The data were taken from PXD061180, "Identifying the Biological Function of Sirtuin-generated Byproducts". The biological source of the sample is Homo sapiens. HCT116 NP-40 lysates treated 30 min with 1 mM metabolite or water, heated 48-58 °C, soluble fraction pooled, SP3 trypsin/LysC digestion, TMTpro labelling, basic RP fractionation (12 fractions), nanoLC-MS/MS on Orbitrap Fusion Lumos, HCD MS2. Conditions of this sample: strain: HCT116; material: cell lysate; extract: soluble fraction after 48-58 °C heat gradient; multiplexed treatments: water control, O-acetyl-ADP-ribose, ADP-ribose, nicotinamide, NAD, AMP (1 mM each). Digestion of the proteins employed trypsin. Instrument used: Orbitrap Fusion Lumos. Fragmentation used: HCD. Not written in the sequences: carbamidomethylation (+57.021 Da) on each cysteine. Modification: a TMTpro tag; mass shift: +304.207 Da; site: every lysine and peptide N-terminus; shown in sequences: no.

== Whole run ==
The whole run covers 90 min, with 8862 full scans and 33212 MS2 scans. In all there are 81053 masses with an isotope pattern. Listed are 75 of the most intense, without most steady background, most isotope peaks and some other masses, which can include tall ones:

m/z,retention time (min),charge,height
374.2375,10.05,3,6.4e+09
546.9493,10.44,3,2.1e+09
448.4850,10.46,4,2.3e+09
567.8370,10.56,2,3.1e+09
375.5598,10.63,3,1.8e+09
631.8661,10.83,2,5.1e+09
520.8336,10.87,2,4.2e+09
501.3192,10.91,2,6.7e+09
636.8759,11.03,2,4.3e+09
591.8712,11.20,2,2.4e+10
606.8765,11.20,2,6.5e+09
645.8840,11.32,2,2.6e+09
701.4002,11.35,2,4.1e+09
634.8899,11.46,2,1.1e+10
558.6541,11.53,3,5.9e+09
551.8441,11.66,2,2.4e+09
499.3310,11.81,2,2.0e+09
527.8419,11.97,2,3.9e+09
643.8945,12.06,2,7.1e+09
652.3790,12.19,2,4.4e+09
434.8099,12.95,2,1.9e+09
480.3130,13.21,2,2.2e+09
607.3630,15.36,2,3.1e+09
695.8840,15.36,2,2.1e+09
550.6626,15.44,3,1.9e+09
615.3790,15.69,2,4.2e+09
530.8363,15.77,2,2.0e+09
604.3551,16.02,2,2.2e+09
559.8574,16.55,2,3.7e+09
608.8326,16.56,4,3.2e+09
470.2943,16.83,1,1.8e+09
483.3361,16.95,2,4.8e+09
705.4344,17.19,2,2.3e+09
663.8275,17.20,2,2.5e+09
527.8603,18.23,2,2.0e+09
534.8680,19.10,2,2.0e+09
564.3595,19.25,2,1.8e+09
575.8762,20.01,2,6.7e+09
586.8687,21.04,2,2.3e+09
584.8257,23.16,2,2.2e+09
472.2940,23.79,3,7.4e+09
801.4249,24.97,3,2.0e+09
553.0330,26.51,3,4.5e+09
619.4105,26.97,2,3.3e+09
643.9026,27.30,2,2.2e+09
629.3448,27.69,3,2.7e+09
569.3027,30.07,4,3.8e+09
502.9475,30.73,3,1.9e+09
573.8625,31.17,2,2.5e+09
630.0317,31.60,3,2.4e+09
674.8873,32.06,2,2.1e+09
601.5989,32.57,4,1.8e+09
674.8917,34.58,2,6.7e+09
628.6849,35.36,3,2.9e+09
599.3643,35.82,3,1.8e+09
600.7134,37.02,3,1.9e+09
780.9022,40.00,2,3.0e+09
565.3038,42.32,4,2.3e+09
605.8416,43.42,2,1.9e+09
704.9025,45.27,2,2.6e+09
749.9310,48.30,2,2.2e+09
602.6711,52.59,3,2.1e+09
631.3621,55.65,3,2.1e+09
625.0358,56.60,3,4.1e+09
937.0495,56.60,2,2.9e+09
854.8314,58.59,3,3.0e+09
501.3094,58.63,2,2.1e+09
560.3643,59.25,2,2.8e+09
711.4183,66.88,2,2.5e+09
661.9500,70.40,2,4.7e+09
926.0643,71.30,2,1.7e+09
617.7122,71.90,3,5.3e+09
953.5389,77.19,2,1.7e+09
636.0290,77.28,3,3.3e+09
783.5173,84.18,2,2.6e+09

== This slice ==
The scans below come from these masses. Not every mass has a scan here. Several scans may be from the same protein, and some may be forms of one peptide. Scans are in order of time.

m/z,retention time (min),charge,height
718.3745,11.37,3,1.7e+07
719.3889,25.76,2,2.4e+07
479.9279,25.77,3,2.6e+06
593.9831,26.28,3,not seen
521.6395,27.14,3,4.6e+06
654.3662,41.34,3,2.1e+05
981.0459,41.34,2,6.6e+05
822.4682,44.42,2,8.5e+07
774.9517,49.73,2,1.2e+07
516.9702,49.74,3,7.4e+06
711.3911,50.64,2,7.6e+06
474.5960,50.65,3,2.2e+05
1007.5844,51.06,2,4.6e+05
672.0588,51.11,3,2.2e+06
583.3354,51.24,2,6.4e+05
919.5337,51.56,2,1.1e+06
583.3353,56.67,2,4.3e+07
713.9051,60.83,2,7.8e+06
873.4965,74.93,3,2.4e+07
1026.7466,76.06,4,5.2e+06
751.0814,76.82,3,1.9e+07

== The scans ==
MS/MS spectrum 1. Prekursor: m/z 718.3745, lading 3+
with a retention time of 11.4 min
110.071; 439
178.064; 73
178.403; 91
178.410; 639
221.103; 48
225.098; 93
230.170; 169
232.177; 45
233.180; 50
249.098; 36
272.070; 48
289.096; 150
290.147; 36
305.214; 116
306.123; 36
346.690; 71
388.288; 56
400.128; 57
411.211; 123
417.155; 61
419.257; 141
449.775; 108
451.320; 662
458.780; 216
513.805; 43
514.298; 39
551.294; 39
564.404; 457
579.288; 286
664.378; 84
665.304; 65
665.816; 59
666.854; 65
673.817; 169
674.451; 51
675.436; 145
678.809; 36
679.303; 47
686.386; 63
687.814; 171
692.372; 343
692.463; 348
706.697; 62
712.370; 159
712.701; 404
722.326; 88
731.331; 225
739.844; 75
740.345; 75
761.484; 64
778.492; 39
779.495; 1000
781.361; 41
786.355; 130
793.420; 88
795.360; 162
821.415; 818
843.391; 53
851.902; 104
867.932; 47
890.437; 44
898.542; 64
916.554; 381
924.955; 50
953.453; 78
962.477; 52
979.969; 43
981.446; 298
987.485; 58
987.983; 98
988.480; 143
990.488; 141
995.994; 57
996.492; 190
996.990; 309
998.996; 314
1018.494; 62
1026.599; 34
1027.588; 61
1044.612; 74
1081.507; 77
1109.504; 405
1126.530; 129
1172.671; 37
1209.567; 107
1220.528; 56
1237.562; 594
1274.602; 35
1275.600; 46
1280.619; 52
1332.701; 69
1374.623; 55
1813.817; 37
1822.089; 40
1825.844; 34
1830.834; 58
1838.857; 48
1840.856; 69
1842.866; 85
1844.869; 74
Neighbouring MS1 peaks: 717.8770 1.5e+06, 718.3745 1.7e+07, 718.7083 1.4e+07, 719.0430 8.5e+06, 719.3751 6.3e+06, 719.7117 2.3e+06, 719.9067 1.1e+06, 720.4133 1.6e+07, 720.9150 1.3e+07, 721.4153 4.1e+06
Interpreted peaks: y1+ 451.320, y2+ 564.404, y3+ 692.463, y4+ 779.495, y5+ 916.554, y5++ 458.780, y6+ 1044.612, y7+ 1172.671, y8+ 1332.701, y8++ 666.854, y11++ 867.932, b1+ 419.257, b2+ 579.288, b3+ 692.372, b4+ 821.415, b5+ 981.446, b6+ 1109.504, b7+ 1237.562, b8+ 1374.623, b8++ 687.814, b9++ 731.331, b10++ 795.360, b11++ 851.902, y3-H2O+ 674.451, y3-NH3+ 675.436, y4-H2O+ 761.484, y5-H2O+ 898.542, y5-H2O++ 449.775, y6-H2O+ 1026.599, y6-NH3+ 1027.588, y6-H2O++ 513.805, y6-NH3++ 514.298, b7-NH3+ 1220.528, b8-H2O++ 678.809, b8-NH3++ 679.303, b9-H2O++ 722.326, b10-H2O++ 786.355, b11-NH3++ 843.391, a2+ 551.294, a3+ 664.378, a4+ 793.420, a5+ 953.453, a6+ 1081.507, a7+ 1209.567, p-H2O+++ 712.370, p-NH3+++ 712.701, internal-HS 225.098, internal-CQ 289.096, internal-CQQ 417.155, immonium H 110.071, cleaved tag 305.214
Proposed peptide: NCLECQQHSQLK
Probability: 99%
Not ruled out: none in contention
Protein: Lipopolysaccharide-responsive and beige-like anchor protein (LRBA, P50851)

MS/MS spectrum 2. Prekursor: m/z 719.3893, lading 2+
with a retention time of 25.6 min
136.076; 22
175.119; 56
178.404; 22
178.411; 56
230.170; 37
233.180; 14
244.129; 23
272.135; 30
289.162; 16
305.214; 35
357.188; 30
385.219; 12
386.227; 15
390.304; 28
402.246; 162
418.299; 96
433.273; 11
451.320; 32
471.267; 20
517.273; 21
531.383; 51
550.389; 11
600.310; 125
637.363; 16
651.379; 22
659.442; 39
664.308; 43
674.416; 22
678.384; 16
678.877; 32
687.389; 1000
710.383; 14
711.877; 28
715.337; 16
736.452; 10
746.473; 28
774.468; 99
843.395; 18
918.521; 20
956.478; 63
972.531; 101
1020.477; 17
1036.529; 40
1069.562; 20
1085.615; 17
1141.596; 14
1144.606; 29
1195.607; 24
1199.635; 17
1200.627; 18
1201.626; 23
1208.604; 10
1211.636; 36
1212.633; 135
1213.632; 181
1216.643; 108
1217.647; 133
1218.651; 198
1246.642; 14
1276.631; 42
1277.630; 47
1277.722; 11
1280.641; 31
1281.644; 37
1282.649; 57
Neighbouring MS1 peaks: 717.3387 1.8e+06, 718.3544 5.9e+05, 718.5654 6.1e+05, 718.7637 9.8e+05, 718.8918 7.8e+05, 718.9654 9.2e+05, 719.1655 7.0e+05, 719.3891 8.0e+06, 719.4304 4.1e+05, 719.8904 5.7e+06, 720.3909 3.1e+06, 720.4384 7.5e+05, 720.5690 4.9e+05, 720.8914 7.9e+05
Interpreted peaks: y1+ 175.119, y2+ 289.162, y3+ 402.246, y4+ 517.273, y5+ 664.308, y8+ 1020.477, b1+ 418.299, b2+ 531.383, b3+ 659.442, b4+ 774.468, b6+ 1036.529, y2-NH3+ 272.135, y3-NH3+ 385.219, y5-CH4SO+ 600.310, y6-CH4SO+ 715.337, y7-CH4SO+ 843.395, y8-CH4SO+ 956.478, b6-CH4SO+ 972.531, b7-CH4SO+ 1085.615, b8-NH3+ 1246.642, a1+ 390.304, a4+ 746.473, p-CH4SO++ 687.389, p-H2O++ 710.383, cleaved tag 305.214
Proposed peptide: LLQDM(+15.99)DINR
Probability: 99%
Not ruled out: none in contention
Protein: Lipopolysaccharide-responsive and beige-like anchor protein (LRBA, P50851)

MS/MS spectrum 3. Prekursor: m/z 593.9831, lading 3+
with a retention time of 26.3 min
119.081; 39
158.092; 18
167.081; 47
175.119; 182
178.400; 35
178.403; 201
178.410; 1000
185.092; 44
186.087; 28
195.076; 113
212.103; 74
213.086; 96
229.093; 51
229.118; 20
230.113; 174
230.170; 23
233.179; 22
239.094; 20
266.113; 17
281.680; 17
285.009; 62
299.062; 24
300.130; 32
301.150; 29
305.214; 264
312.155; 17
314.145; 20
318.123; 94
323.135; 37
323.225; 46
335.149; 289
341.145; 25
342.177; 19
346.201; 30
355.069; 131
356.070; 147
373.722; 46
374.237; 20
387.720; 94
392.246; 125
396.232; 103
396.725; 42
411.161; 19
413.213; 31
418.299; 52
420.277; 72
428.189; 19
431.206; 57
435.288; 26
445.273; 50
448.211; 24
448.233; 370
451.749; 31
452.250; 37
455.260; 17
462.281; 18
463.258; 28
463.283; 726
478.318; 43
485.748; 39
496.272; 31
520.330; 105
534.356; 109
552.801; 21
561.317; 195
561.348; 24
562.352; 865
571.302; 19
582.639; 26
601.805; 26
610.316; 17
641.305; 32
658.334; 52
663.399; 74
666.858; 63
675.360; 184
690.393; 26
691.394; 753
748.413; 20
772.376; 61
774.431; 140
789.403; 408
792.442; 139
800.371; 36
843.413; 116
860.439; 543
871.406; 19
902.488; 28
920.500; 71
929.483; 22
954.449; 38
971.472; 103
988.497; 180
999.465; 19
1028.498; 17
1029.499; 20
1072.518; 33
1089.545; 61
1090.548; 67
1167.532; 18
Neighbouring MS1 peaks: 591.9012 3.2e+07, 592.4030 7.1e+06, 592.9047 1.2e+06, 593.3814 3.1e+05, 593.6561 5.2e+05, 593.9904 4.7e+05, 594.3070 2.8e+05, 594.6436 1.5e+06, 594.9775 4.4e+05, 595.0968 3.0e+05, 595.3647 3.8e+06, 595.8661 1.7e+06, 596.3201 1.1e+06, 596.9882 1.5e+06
Interpreted peaks: y1+ 175.119, y2+ 335.149, y3+ 448.233, y4+ 561.317, y5+ 675.360, y6+ 789.403, y7+ 860.439, y8+ 988.497, y9+ 1089.545, b1+ 392.246, b2+ 463.283, b3+ 562.352, b4+ 691.394, b5+ 792.442, b6+ 920.500, y1-NH3+ 158.092, y2-NH3+ 318.123, y3-NH3+ 431.206, y5-NH3+ 658.334, y6-NH3+ 772.376, y7-NH3+ 843.413, y8-NH3+ 971.472, y9-NH3+ 1072.518, b2-H2O+ 445.273, b5-H2O+ 774.431, b6-H2O+ 902.488, a2+ 435.288, a3+ 534.356, a4+ 663.399, internal-AN 186.087, internal-TQ-H2O 212.103, internal-NN 229.093, internal-VE 229.118, internal-TQ 230.113, internal-ANN 300.130, internal-TQA 301.150, internal-QAN 314.145, internal-NNL 342.177, internal-ANNL 413.213, internal-QANN 428.189, internal-NNLI 455.260, cleaved tag 305.214, y9+ 13C 1090.548
Proposed peptide: SAVETQANNLICR
Probability: 99%
Not ruled out: none in contention
Protein: Zinc finger protein 217 (ZNF217, O75362)

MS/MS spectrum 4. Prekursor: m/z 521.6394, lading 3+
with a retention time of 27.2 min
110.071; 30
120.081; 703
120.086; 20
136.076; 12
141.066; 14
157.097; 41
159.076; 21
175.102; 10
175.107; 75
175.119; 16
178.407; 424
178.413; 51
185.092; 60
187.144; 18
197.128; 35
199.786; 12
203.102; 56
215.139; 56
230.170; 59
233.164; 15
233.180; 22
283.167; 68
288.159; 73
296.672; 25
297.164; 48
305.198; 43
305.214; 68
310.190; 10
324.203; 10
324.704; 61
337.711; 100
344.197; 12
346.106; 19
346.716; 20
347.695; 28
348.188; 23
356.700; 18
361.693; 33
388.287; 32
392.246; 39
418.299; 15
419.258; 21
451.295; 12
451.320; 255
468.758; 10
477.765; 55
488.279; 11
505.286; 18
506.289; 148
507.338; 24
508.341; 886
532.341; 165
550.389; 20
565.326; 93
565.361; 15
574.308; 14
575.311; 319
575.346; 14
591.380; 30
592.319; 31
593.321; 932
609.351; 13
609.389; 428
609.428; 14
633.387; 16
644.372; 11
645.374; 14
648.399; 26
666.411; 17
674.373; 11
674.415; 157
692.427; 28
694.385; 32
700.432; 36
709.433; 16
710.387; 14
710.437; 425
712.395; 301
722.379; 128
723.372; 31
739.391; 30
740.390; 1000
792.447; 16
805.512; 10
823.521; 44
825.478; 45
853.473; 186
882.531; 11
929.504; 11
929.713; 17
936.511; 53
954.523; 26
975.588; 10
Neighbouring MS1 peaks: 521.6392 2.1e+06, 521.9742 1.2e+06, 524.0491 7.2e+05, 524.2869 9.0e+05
Interpreted peaks: y1+ 451.320, y2+ 508.341, y3+ 609.389, y3++ 305.198, y4+ 710.437, y5+ 823.521, y6+++ 324.203, b1+ 392.246, b2+ 506.289, b3+ 593.321, b4+ 740.390, b5+ 853.473, b6+ 954.523, y3-H2O+ 591.380, y4-H2O+ 692.427, y4-H2O++ 346.716, y5-H2O+ 805.512, b2-H2O+ 488.279, b3-H2O+ 575.311, b4-H2O+ 722.379, b6-H2O+ 936.511, a3+ 565.326, a4+ 712.395, a5+ 825.478, internal-TG-H2O 141.066, internal-TG 159.076, internal-TT-CO 175.107, internal-TT-H2O 185.092, internal-IT-CO 187.144, internal-IT-H2O 197.128, internal-TT 203.102, internal-IT 215.139, immonium F 120.081, cleaved tag 305.214
Proposed peptide: SNSFITTGK
Probability: 99%
Not ruled out: none in contention
Protein: Lipopolysaccharide-responsive and beige-like anchor protein (LRBA, P50851)

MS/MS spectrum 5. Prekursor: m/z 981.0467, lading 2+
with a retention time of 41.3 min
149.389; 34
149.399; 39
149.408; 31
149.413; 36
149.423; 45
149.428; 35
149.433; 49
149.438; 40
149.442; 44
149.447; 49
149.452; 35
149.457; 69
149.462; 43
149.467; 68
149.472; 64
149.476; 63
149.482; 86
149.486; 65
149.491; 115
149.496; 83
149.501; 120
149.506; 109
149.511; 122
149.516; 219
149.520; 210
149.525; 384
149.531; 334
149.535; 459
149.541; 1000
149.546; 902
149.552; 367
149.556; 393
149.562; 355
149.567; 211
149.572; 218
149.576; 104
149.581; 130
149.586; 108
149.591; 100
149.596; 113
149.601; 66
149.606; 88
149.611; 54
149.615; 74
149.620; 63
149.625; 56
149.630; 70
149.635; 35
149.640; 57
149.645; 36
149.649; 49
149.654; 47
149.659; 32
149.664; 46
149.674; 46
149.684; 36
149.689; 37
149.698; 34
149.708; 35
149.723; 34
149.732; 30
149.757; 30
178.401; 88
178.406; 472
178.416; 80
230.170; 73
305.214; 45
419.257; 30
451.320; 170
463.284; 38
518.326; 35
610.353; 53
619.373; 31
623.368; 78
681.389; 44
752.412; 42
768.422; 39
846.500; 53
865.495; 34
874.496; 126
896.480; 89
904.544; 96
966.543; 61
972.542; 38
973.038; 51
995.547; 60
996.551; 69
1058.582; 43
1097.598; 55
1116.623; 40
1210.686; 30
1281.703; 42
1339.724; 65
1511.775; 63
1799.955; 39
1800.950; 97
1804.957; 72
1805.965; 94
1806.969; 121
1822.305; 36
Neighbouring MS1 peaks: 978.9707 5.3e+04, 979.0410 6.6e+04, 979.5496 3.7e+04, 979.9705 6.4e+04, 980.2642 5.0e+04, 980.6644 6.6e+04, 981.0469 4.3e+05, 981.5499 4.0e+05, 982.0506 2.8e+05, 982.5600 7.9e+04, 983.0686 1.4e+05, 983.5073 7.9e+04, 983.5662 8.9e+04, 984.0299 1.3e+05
Interpreted peaks: y1+ 451.320, y3+ 623.368, y4+ 752.412, y5+ 865.495, y6+ 966.543, b2+ 463.284, b3+ 610.353, b4+ 681.389, b5+ 768.422, b6+ 896.480, b7+ 995.547, p-NH3++ 972.542, cleaved tag 305.214, p-NH3++ 13C 973.038, b7+ 13C 996.551
Proposed peptide: GTFASQVTLEGDK
Probability: 90%
Not ruled out: none in contention
Protein: Electron transfer flavoprotein subunit beta (ETFB, P38117)

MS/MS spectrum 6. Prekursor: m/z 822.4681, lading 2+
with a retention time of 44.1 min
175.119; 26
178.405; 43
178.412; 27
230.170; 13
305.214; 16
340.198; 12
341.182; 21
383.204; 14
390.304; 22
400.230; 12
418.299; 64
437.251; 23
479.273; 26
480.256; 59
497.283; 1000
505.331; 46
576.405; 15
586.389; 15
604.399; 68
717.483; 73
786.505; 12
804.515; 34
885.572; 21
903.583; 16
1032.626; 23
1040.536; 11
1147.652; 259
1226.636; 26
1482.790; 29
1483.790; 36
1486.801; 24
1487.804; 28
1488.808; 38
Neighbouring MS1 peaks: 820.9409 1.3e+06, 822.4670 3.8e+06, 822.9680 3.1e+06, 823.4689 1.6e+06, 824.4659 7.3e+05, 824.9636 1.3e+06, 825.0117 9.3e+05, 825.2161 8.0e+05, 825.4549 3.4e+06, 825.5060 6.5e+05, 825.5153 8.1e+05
Interpreted peaks: y1+ 175.119, y3+ 400.230, y4+ 497.283, y9+ 1040.536, y11+ 1226.636, b1+ 418.299, b2+ 505.331, b3+ 604.399, b4+ 717.483, b5+ 804.515, b6+ 903.583, b7+ 1032.626, b8+ 1147.652, y3-NH3+ 383.204, y4-H2O+ 479.273, y4-NH3+ 480.256, b3-H2O+ 586.389, b5-H2O+ 786.505, b6-H2O+ 885.572, a1+ 390.304, a3+ 576.405, cleaved tag 305.214
Proposed peptide: LSVISVEDPPQR
Probability: 99%
Not ruled out: none in contention
Protein: Electron transfer flavoprotein subunit beta (ETFB, P38117)

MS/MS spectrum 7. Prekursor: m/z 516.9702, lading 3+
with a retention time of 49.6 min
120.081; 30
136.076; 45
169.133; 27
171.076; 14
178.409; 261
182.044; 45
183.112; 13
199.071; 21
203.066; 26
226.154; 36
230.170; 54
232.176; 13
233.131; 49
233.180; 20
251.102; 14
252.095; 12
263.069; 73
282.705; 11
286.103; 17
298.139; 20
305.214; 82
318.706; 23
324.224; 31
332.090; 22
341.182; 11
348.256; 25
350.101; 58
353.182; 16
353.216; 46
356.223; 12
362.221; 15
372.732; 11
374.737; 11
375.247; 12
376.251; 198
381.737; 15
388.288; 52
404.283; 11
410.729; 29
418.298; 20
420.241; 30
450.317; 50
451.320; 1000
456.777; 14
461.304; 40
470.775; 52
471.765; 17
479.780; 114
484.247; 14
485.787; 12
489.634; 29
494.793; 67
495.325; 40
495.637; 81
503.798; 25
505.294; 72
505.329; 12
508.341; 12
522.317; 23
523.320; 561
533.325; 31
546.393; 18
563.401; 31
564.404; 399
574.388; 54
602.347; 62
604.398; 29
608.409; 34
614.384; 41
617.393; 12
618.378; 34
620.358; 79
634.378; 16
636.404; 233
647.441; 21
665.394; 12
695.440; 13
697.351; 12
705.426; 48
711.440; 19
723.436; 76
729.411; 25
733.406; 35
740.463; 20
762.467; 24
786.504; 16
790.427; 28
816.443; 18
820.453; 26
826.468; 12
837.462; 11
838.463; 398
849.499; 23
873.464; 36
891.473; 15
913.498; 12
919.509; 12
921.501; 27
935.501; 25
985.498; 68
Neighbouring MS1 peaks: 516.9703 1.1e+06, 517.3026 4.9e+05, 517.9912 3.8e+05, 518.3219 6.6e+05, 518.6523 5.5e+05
Interpreted peaks: y1+ 451.320, y2+ 564.404, y2++ 282.705, y3+ 711.440, y3++ 356.223, y4+ 826.468, y5+ 913.498, b1+ 376.251, b2+ 523.320, b3+ 636.404, b4+ 723.436, b5+ 838.463, b6+ 985.498, y2-H2O+ 546.393, y3-CH4SO+ 647.441, y3-CH4SO++ 324.224, y4-CH4SO+ 762.467, y5-CH4SO+ 849.499, b4-H2O+ 705.426, b5-H2O+ 820.453, b6-CH4SO+ 921.501, a1+ 348.256, a2+ 495.325, a3+ 608.409, a4+ 695.440, p-CH4SO+++ 495.637, internal-SD 203.066, internal-DM(+15.99) 263.069, internal-SDM(+15.99)-H2O 332.090, internal-SDM(+15.99) 350.101, immonium F 120.081, cleaved tag 305.214
Proposed peptide: AFLSDM(+15.99)IK
Probability: 99%
Not ruled out: none in contention
Protein: Lipopolysaccharide-responsive and beige-like anchor protein (LRBA, P50851)

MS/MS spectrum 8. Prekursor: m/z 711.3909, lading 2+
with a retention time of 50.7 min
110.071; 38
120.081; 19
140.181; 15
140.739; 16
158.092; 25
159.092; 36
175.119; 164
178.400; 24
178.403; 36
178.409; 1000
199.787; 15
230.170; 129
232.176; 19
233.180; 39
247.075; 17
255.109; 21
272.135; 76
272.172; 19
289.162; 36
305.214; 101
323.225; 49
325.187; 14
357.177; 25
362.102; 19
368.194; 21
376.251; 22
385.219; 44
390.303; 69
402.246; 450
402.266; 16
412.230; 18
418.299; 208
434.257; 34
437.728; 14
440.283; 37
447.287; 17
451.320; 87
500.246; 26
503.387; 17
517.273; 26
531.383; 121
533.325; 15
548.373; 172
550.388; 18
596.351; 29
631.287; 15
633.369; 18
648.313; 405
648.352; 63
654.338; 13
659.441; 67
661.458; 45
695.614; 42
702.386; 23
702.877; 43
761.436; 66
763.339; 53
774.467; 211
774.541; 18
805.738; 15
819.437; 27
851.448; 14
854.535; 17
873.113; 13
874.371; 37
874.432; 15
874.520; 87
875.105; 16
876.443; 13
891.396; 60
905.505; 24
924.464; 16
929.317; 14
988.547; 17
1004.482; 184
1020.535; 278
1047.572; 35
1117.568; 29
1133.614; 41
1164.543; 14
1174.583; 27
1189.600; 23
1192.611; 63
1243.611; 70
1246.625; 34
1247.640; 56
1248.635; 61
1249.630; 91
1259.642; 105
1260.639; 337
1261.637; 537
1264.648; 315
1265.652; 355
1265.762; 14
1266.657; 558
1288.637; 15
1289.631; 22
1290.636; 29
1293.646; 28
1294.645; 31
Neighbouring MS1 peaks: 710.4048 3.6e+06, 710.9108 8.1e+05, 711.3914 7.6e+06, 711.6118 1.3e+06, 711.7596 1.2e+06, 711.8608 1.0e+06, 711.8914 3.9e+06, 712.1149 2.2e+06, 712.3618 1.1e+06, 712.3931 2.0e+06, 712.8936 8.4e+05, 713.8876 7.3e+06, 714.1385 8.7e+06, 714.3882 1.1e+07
Against scan 2, the neutral mass is about 16.00 Da lighter. Shared peaks include scan 2's b1+, b2+, b3+, b4+, y1+, y2+, y3+ and y4+. Moved by the same mass: that scan's b6+ to 1020.535, y5+ to 648.313, y8+ to 1004.482.
Interpreted peaks: y1+ 175.119, y2+ 289.162, y3+ 402.246, y4+ 517.273, y5+ 648.313, y6+ 763.339, y7+ 891.396, y8+ 1004.482, b1+ 418.299, b2+ 531.383, b3+ 659.441, b4+ 774.467, b5+ 905.505, b6+ 1020.535, b7+ 1133.614, y1-NH3+ 158.092, y2-NH3+ 272.135, y3-NH3+ 385.219, y4-NH3+ 500.246, y5-NH3+ 631.287, y7-NH3+ 874.371, a1+ 390.303, a2+ 503.387, p-H2O++ 702.386, p-NH3++ 702.877, internal-LQD 357.177, internal-DMD 362.102, cleaved tag 305.214
Proposed peptide: LLQDMDINR
Probability: 99%
Not ruled out: none in contention
Protein: Lipopolysaccharide-responsive and beige-like anchor protein (LRBA, P50851)

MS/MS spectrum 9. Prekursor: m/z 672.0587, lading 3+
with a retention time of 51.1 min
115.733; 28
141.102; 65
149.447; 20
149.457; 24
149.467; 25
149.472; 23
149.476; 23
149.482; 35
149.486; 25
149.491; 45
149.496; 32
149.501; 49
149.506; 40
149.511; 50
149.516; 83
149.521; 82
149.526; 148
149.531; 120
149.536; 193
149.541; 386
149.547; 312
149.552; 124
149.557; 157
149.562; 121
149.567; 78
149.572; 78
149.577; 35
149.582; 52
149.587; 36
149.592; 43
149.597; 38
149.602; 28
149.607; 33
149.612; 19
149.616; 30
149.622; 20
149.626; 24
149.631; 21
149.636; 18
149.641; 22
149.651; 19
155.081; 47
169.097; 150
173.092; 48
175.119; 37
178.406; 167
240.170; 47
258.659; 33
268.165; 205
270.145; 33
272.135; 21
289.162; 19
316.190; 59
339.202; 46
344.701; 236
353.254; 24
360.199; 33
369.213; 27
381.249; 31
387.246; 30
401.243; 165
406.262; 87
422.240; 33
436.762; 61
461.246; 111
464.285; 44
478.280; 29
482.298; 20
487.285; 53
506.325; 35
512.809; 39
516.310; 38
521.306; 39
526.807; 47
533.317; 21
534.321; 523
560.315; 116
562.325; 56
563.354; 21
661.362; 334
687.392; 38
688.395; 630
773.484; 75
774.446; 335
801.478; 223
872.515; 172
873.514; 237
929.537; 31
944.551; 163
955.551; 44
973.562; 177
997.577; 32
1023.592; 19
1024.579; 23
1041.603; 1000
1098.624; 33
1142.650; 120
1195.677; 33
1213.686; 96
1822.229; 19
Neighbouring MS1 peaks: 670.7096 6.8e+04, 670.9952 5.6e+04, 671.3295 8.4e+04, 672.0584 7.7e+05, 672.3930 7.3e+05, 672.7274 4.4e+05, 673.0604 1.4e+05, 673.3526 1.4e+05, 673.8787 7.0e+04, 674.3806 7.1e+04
Interpreted peaks: y1+ 175.119, y2+ 289.162, y3+ 360.199, y4+ 461.246, y5+ 560.315, y6+ 661.362, y7+ 774.446, y8+ 873.514, y9+ 944.551, y10+ 1041.603, y10++ 521.306, y11+ 1142.650, y12+ 1213.686, b1+ 406.262, b2+ 534.321, b4+ 688.395, b5+ 801.478, b6+ 872.515, b7+ 973.562, y2-NH3+ 272.135, y10-H2O+ 1023.592, y10-NH3+ 1024.579, y12-H2O+ 1195.677, b2-H2O+ 516.310, b7-H2O+ 955.551, a2+ 506.325, a5+ 773.484, internal-PA-CO 141.102, internal-PG 155.081, internal-PA 169.097, internal-AT 173.092, internal-PGL 268.165, internal-ATP 270.145, internal-PGLA 339.202, internal-TPAV 369.213, internal-PAVI 381.249, internal-PAVIT 482.298
Proposed peptide: TQPGLATPAVITVTANR
Probability: 99%
Not ruled out: none in contention
Protein: Lipopolysaccharide-responsive and beige-like anchor protein (LRBA, P50851)

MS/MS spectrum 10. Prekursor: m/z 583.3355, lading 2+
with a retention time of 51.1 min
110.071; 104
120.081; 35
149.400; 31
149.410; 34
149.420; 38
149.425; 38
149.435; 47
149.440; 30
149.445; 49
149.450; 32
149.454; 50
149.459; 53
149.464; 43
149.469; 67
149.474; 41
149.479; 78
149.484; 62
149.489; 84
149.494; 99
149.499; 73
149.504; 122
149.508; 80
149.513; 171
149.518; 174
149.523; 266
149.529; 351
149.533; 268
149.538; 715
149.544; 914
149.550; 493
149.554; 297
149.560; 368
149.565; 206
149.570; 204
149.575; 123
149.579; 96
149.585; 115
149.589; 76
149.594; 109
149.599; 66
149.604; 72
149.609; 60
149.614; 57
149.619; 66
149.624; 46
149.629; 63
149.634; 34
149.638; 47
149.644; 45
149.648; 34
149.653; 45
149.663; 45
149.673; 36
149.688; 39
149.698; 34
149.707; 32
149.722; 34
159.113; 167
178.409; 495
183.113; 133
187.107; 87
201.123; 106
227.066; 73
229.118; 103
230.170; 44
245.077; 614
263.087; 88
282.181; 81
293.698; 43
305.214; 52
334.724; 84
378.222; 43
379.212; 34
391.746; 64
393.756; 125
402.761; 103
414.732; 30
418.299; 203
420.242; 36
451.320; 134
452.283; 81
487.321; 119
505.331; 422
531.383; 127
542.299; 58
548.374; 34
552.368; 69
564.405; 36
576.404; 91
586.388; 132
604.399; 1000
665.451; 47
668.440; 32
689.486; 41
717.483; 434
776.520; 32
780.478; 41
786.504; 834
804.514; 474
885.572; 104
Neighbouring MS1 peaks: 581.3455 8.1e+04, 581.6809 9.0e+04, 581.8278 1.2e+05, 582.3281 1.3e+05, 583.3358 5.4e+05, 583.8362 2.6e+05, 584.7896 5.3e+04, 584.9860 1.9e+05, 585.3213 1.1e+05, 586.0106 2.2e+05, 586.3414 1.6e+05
Against scan 6, this peptide measures about 478.27 Da lighter. The peaks in common include scan 6's b1+, b2+, b3+, b4+ and b5+.
Interpreted peaks: y2+ 263.087, b1+ 418.299, b2+ 505.331, b3+ 604.399, b4+ 717.483, b5+ 804.514, y2-H2O+ 245.077, b2-H2O+ 487.321, b3-H2O+ 586.388, b5-H2O+ 786.504, b6-H2O+ 885.572, a3+ 576.404, a4+ 689.486, a5+ 776.520, cleaved tag 305.214
Proposed peptide: LSVISVED
Probability: 98%
Not ruled out: none in contention
Protein: Electron transfer flavoprotein subunit beta (ETFB, P38117)

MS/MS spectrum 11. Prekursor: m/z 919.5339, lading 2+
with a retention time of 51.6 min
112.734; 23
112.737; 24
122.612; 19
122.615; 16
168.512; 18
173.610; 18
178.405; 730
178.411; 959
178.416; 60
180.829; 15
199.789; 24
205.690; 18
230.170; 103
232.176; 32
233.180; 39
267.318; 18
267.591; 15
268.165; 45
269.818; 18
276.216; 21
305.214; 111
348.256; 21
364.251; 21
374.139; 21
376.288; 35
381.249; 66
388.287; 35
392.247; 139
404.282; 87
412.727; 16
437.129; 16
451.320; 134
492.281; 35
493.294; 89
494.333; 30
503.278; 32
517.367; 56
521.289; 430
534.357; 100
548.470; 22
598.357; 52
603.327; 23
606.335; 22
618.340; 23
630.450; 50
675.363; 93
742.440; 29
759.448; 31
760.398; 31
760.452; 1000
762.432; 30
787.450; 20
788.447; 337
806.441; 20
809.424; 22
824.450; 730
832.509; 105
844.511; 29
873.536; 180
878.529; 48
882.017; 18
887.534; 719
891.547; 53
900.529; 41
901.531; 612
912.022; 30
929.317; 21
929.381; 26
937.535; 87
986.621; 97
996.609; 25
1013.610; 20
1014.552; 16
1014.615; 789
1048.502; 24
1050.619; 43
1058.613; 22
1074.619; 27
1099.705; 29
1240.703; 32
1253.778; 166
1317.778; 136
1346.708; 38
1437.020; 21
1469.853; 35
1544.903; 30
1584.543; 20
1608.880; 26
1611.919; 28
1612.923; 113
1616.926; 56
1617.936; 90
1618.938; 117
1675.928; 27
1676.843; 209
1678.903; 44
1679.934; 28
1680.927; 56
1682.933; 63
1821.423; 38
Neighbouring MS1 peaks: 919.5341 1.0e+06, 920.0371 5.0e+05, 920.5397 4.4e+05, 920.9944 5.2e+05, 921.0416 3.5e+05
Interpreted peaks: y1+ 451.320, y2+ 598.357, y4+ 824.450, y5+ 937.535, y6+ 1050.619, y9+ 1317.778, b1+ 392.247, b2+ 521.289, b3+ 618.340, b4+ 675.363, b5+ 788.447, b6+ 901.531, b7+ 1014.615, b9+ 1240.703, y2-CH4SO+ 534.357, y4-H2O+ 806.441, y7-CH4SO+ 1099.705, y9-CH4SO+ 1253.778, b2-H2O+ 503.278, b7-H2O+ 996.609, a1+ 364.251, a2+ 493.294, a5+ 760.452, a6+ 873.536, a7+ 986.621, p-CH4SO++ 887.534, internal-PGL 268.165, internal-PEM(+15.99) 374.139, internal-PGLL 381.249, internal-PGLLI 494.333, cleaved tag 305.214
Proposed peptide: SEPGLLIPEM(+15.99)K
Probability: 99%
Not ruled out: none in contention
Protein: Pleckstrin homology domain-containing family M member 2 (PLEKHM2, Q8IWE5)

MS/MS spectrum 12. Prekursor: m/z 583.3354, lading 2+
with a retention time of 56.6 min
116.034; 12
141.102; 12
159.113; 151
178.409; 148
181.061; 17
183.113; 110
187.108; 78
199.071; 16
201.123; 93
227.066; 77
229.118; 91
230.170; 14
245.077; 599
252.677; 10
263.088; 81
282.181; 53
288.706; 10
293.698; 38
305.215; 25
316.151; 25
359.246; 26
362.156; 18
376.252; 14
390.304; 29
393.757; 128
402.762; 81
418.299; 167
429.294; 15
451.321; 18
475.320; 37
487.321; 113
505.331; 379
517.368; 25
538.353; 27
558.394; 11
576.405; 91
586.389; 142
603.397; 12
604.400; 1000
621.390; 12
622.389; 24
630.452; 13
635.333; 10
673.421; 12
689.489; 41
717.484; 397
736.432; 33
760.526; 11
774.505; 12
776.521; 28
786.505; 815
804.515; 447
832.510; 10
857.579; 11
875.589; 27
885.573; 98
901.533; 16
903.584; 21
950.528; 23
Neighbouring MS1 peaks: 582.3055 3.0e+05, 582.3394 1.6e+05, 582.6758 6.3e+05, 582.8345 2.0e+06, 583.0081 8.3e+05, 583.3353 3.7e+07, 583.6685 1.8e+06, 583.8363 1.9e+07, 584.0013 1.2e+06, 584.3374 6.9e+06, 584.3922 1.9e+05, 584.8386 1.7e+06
Same precursor as scan 10, but 6 min later. The peaks in common include scan 10's b1+, b2+, b3+, b4+, b5+ and y2+.
Interpreted peaks: y2+ 263.088, y3+ 362.156, b1+ 418.299, b2+ 505.331, b3+ 604.400, b4+ 717.484, b5+ 804.515, b6+ 903.584, y1-H2O+ 116.034, y2-H2O+ 245.077, b2-H2O+ 487.321, b3-H2O+ 586.389, b5-H2O+ 786.505, b6-H2O+ 885.573, a1+ 390.304, a3+ 576.405, a4+ 689.489, a5+ 776.521, a6+ 875.589, internal-SV-CO 159.113, internal-IS-H2O 183.113, internal-SV 187.108, internal-IS 201.123, internal-VE 229.118, internal-SVE 316.151, cleaved tag 305.215
Proposed peptide: LSVISVED
Probability: 99%
Not ruled out: none in contention
Protein: Electron transfer flavoprotein subunit beta (ETFB, P38117)

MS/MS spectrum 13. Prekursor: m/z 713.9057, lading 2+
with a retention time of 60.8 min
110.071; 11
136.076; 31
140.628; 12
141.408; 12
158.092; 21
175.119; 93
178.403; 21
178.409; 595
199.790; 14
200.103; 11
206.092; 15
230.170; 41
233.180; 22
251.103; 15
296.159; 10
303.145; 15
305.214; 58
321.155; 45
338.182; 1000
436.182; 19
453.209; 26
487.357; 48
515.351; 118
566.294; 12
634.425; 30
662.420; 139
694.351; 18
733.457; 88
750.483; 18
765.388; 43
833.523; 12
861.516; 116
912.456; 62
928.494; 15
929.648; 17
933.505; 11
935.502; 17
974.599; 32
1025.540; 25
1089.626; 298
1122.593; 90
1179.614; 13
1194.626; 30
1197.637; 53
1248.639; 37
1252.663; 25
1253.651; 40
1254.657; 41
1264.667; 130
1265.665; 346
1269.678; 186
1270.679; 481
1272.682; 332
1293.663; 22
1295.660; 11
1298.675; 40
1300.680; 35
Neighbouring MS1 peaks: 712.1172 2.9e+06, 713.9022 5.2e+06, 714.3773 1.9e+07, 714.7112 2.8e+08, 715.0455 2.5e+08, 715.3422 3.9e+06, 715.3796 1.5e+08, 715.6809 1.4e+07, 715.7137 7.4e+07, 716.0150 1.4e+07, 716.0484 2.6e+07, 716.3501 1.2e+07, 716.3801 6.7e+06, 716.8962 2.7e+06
Interpreted peaks: y1+ 175.119, y2+ 338.182, y3+ 453.209, y4+ 566.294, y5+ 694.351, y6+ 765.388, y7+ 912.456, y8+ 1025.540, b2+ 515.351, b3+ 662.420, b4+ 733.457, b5+ 861.516, b6+ 974.599, b7+ 1089.626, y1-NH3+ 158.092, y2-NH3+ 321.155, y3-NH3+ 436.182, a2+ 487.357, a3+ 634.425, a5+ 833.523, internal-AQ 200.103, immonium Y 136.076, cleaved tag 305.214
Proposed peptide: PLFAQLDYR
Probability: 99%
Not ruled out: none in contention
Protein: Lipopolysaccharide-responsive and beige-like anchor protein (LRBA, P50851)

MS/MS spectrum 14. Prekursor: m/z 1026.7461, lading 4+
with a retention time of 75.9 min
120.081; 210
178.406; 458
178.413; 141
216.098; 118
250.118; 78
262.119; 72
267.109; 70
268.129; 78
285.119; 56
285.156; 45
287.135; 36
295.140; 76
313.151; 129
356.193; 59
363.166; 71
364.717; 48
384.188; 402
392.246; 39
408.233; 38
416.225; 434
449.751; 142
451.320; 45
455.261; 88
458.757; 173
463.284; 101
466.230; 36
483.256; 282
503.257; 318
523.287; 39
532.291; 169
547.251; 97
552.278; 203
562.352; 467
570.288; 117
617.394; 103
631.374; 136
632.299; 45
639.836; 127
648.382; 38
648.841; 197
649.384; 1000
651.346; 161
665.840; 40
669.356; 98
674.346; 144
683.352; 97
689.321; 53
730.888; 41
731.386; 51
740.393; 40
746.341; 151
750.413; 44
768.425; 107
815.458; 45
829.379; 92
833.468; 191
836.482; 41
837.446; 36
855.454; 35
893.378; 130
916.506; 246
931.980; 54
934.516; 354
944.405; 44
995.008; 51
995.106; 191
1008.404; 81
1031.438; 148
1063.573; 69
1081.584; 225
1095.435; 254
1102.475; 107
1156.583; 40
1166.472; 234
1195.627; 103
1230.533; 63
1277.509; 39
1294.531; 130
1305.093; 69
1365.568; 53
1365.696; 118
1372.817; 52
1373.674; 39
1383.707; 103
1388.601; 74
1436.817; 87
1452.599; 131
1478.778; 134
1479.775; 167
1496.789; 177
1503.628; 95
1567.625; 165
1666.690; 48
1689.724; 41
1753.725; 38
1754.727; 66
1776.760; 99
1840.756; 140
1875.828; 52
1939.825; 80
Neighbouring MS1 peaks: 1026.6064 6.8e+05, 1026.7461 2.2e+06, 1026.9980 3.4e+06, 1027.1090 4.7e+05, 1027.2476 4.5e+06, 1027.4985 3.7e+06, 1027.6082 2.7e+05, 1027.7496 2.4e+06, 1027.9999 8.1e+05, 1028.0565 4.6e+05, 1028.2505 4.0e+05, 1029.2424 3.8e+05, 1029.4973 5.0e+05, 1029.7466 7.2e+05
Interpreted peaks: y4+ 416.225, y5+ 503.257, y6+ 632.299, y7+ 689.321, y8+ 746.341, y9+ 893.378, y10+ 1008.404, y11+ 1095.435, y12+ 1166.472, y13+ 1294.531, y14+ 1365.568, y15+ 1452.599, y16+ 1567.625, y17+ 1666.690, y18+ 1753.725, y19+ 1840.756, y20+ 1939.825, b1+ 392.246, b2+ 463.284, b3+ 562.352, b4+ 649.384, b6+ 833.468, b7+ 934.516, b8+ 1081.584, b9+ 1195.627, b11+ 1383.707, b12+ 1496.789, y9-CH4SO+ 829.379, y10-CH4SO+ 944.405, y11-CH4SO+ 1031.438, y12-CH4SO+ 1102.475, y13-CH4SO+ 1230.533, y13-NH3+ 1277.509, y15-CH4SO+ 1388.601, y16-CH4SO+ 1503.628, y18-CH4SO+ 1689.724, y19-CH4SO+ 1776.760, y20-CH4SO+ 1875.828, b4-H2O+ 631.374, b6-H2O+ 815.458, b7-H2O+ 916.506, b8-H2O+ 1063.573, b11-H2O+ 1365.696, b12-H2O+ 1478.778, b12-NH3+ 1479.775, internal-NT 216.098, internal-FN 262.119, internal-NAV 285.156, internal-TNA 287.135, internal-PTN-H2O 295.140, internal-PTN 313.151, internal-TFN 363.166, internal-PTNA 384.188, internal-PTNAV 483.256, internal-PSTFN 547.251, internal-PTNAVS 570.288, immonium F 120.081, y18+ 13C 1754.727
Proposed peptide: SAVSPSTFNTSIPTNAVSVVSSVDSAQASDM(+15.99)GGESPGSR
Probability: 99%
Not ruled out: none in contention
Protein: Lipopolysaccharide-responsive and beige-like anchor protein (LRBA, P50851)

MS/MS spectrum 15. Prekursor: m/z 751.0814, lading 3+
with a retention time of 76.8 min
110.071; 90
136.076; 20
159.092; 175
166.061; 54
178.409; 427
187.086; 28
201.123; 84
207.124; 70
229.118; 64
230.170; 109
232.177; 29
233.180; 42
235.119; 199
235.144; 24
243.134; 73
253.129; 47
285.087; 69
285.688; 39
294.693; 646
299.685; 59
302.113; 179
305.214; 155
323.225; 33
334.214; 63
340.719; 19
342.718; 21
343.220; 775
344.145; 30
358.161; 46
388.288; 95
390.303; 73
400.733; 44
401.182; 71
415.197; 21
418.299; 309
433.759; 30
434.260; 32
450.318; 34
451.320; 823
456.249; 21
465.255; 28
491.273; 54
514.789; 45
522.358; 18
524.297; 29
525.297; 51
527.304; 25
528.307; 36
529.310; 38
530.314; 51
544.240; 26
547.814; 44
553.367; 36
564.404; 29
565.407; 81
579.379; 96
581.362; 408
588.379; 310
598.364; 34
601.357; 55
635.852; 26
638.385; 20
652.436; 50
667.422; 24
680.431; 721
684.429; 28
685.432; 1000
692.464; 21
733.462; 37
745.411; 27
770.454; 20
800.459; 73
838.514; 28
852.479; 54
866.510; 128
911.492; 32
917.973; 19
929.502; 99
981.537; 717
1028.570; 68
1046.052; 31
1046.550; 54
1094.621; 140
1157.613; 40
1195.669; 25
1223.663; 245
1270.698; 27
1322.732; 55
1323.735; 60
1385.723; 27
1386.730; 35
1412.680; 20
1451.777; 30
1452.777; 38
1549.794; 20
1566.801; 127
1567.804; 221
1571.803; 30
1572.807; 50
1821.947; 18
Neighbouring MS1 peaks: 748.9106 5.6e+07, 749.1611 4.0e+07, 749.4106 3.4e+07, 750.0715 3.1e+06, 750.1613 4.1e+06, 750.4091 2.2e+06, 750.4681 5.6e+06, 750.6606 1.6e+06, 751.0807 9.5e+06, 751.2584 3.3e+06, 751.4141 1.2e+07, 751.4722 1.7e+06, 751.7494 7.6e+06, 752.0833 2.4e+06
Interpreted peaks: y1+ 451.320, y2+ 588.379, y2++ 294.693, y3+ 685.432, y3++ 343.220, y4+ 800.459, y4++ 400.733, y5+ 929.502, y5++ 465.255, y6+ 1028.570, y6++ 514.789, y7+ 1157.613, y8+ 1270.698, y8++ 635.852, y9+ 1385.723, y10+ 1571.803, b1+ 418.299, b2+ 581.362, b3+ 680.431, b4+ 866.510, b5+ 981.537, b6+ 1094.621, b7+ 1223.663, b8+ 1322.732, b9+ 1451.777, b10+ 1566.801, y3-H2O+ 667.422, y5-H2O+ 911.492, y5-H2O++ 456.249, a1+ 390.303, a2+ 553.367, a3+ 652.436, a4+ 838.514, a7+ 1195.669, p-NH3+++ 745.411, internal-DL-CO 201.123, internal-PH-CO 207.124, internal-DL 229.118, internal-PH 235.119, internal-LE 243.134, internal-WD 302.113, internal-VED 344.145, internal-DLE 358.161, internal-VWD 401.182, internal-WDL 415.197, internal-WDLE 544.240, immonium H 110.071, immonium Y 136.076, immonium W 159.092, cleaved tag 305.214, b8+ 13C 1323.735, y9+ 13C 1386.730, b9+ 13C 1452.777, b10+ 13C 1567.804, y10+ 13C 1572.807
Proposed peptide: LYVWDLEVEDPHK
Probability: 99%
Not ruled out: none in contention
Protein: Polycomb protein EED (EED, O75530)

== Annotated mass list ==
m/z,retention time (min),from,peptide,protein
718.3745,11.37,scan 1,NCLECQQHSQLK,LRBA
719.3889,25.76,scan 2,LLQDM(+15.99)DINR,LRBA
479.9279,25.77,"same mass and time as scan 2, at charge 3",LLQDM(+15.99)DINR,LRBA
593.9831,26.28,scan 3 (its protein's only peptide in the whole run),SAVETQANNLICR,ZNF217 (rests on one peptide)
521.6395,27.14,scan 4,SNSFITTGK,LRBA
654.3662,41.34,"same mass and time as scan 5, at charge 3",GTFASQVTLEGDK,ETFB
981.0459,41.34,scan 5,GTFASQVTLEGDK,ETFB
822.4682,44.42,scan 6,LSVISVEDPPQR,ETFB
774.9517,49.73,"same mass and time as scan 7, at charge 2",AFLSDM(+15.99)IK,LRBA
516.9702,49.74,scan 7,AFLSDM(+15.99)IK,LRBA
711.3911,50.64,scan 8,LLQDMDINR,LRBA
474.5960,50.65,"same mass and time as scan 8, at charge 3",LLQDMDINR,LRBA
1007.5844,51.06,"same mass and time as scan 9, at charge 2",TQPGLATPAVITVTANR,LRBA
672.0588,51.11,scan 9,TQPGLATPAVITVTANR,LRBA
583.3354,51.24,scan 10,LSVISVED,ETFB
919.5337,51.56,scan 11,SEPGLLIPEM(+15.99)K,PLEKHM2
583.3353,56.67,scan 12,LSVISVED,ETFB
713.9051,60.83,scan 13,PLFAQLDYR,LRBA
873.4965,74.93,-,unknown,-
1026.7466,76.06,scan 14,SAVSPSTFNTSIPTNAVSVVSSVDSAQASDM(+15.99)GGESPGSR,LRBA
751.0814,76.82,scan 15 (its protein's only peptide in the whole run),LYVWDLEVEDPHK,EED (rests on one peptide)

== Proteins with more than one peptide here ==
- Scans 1, 2, 4, 7, 8, 9, 13 and 14: 7 peptides of Lipopolysaccharide-responsive and beige-like anchor protein (LRBA, P50851). These scans cover residues 478-486, 841-848, 1062-1070, 1454-1465, 1506-1514, 1733-1771 and 2527-2543 of its 2863 residues.
- Scans 5, 6, 10 and 12: 3 peptides of Electron transfer flavoprotein subunit beta (ETFB, P38117). These scans cover residues 147-159 and 222-233 of its 255 residues.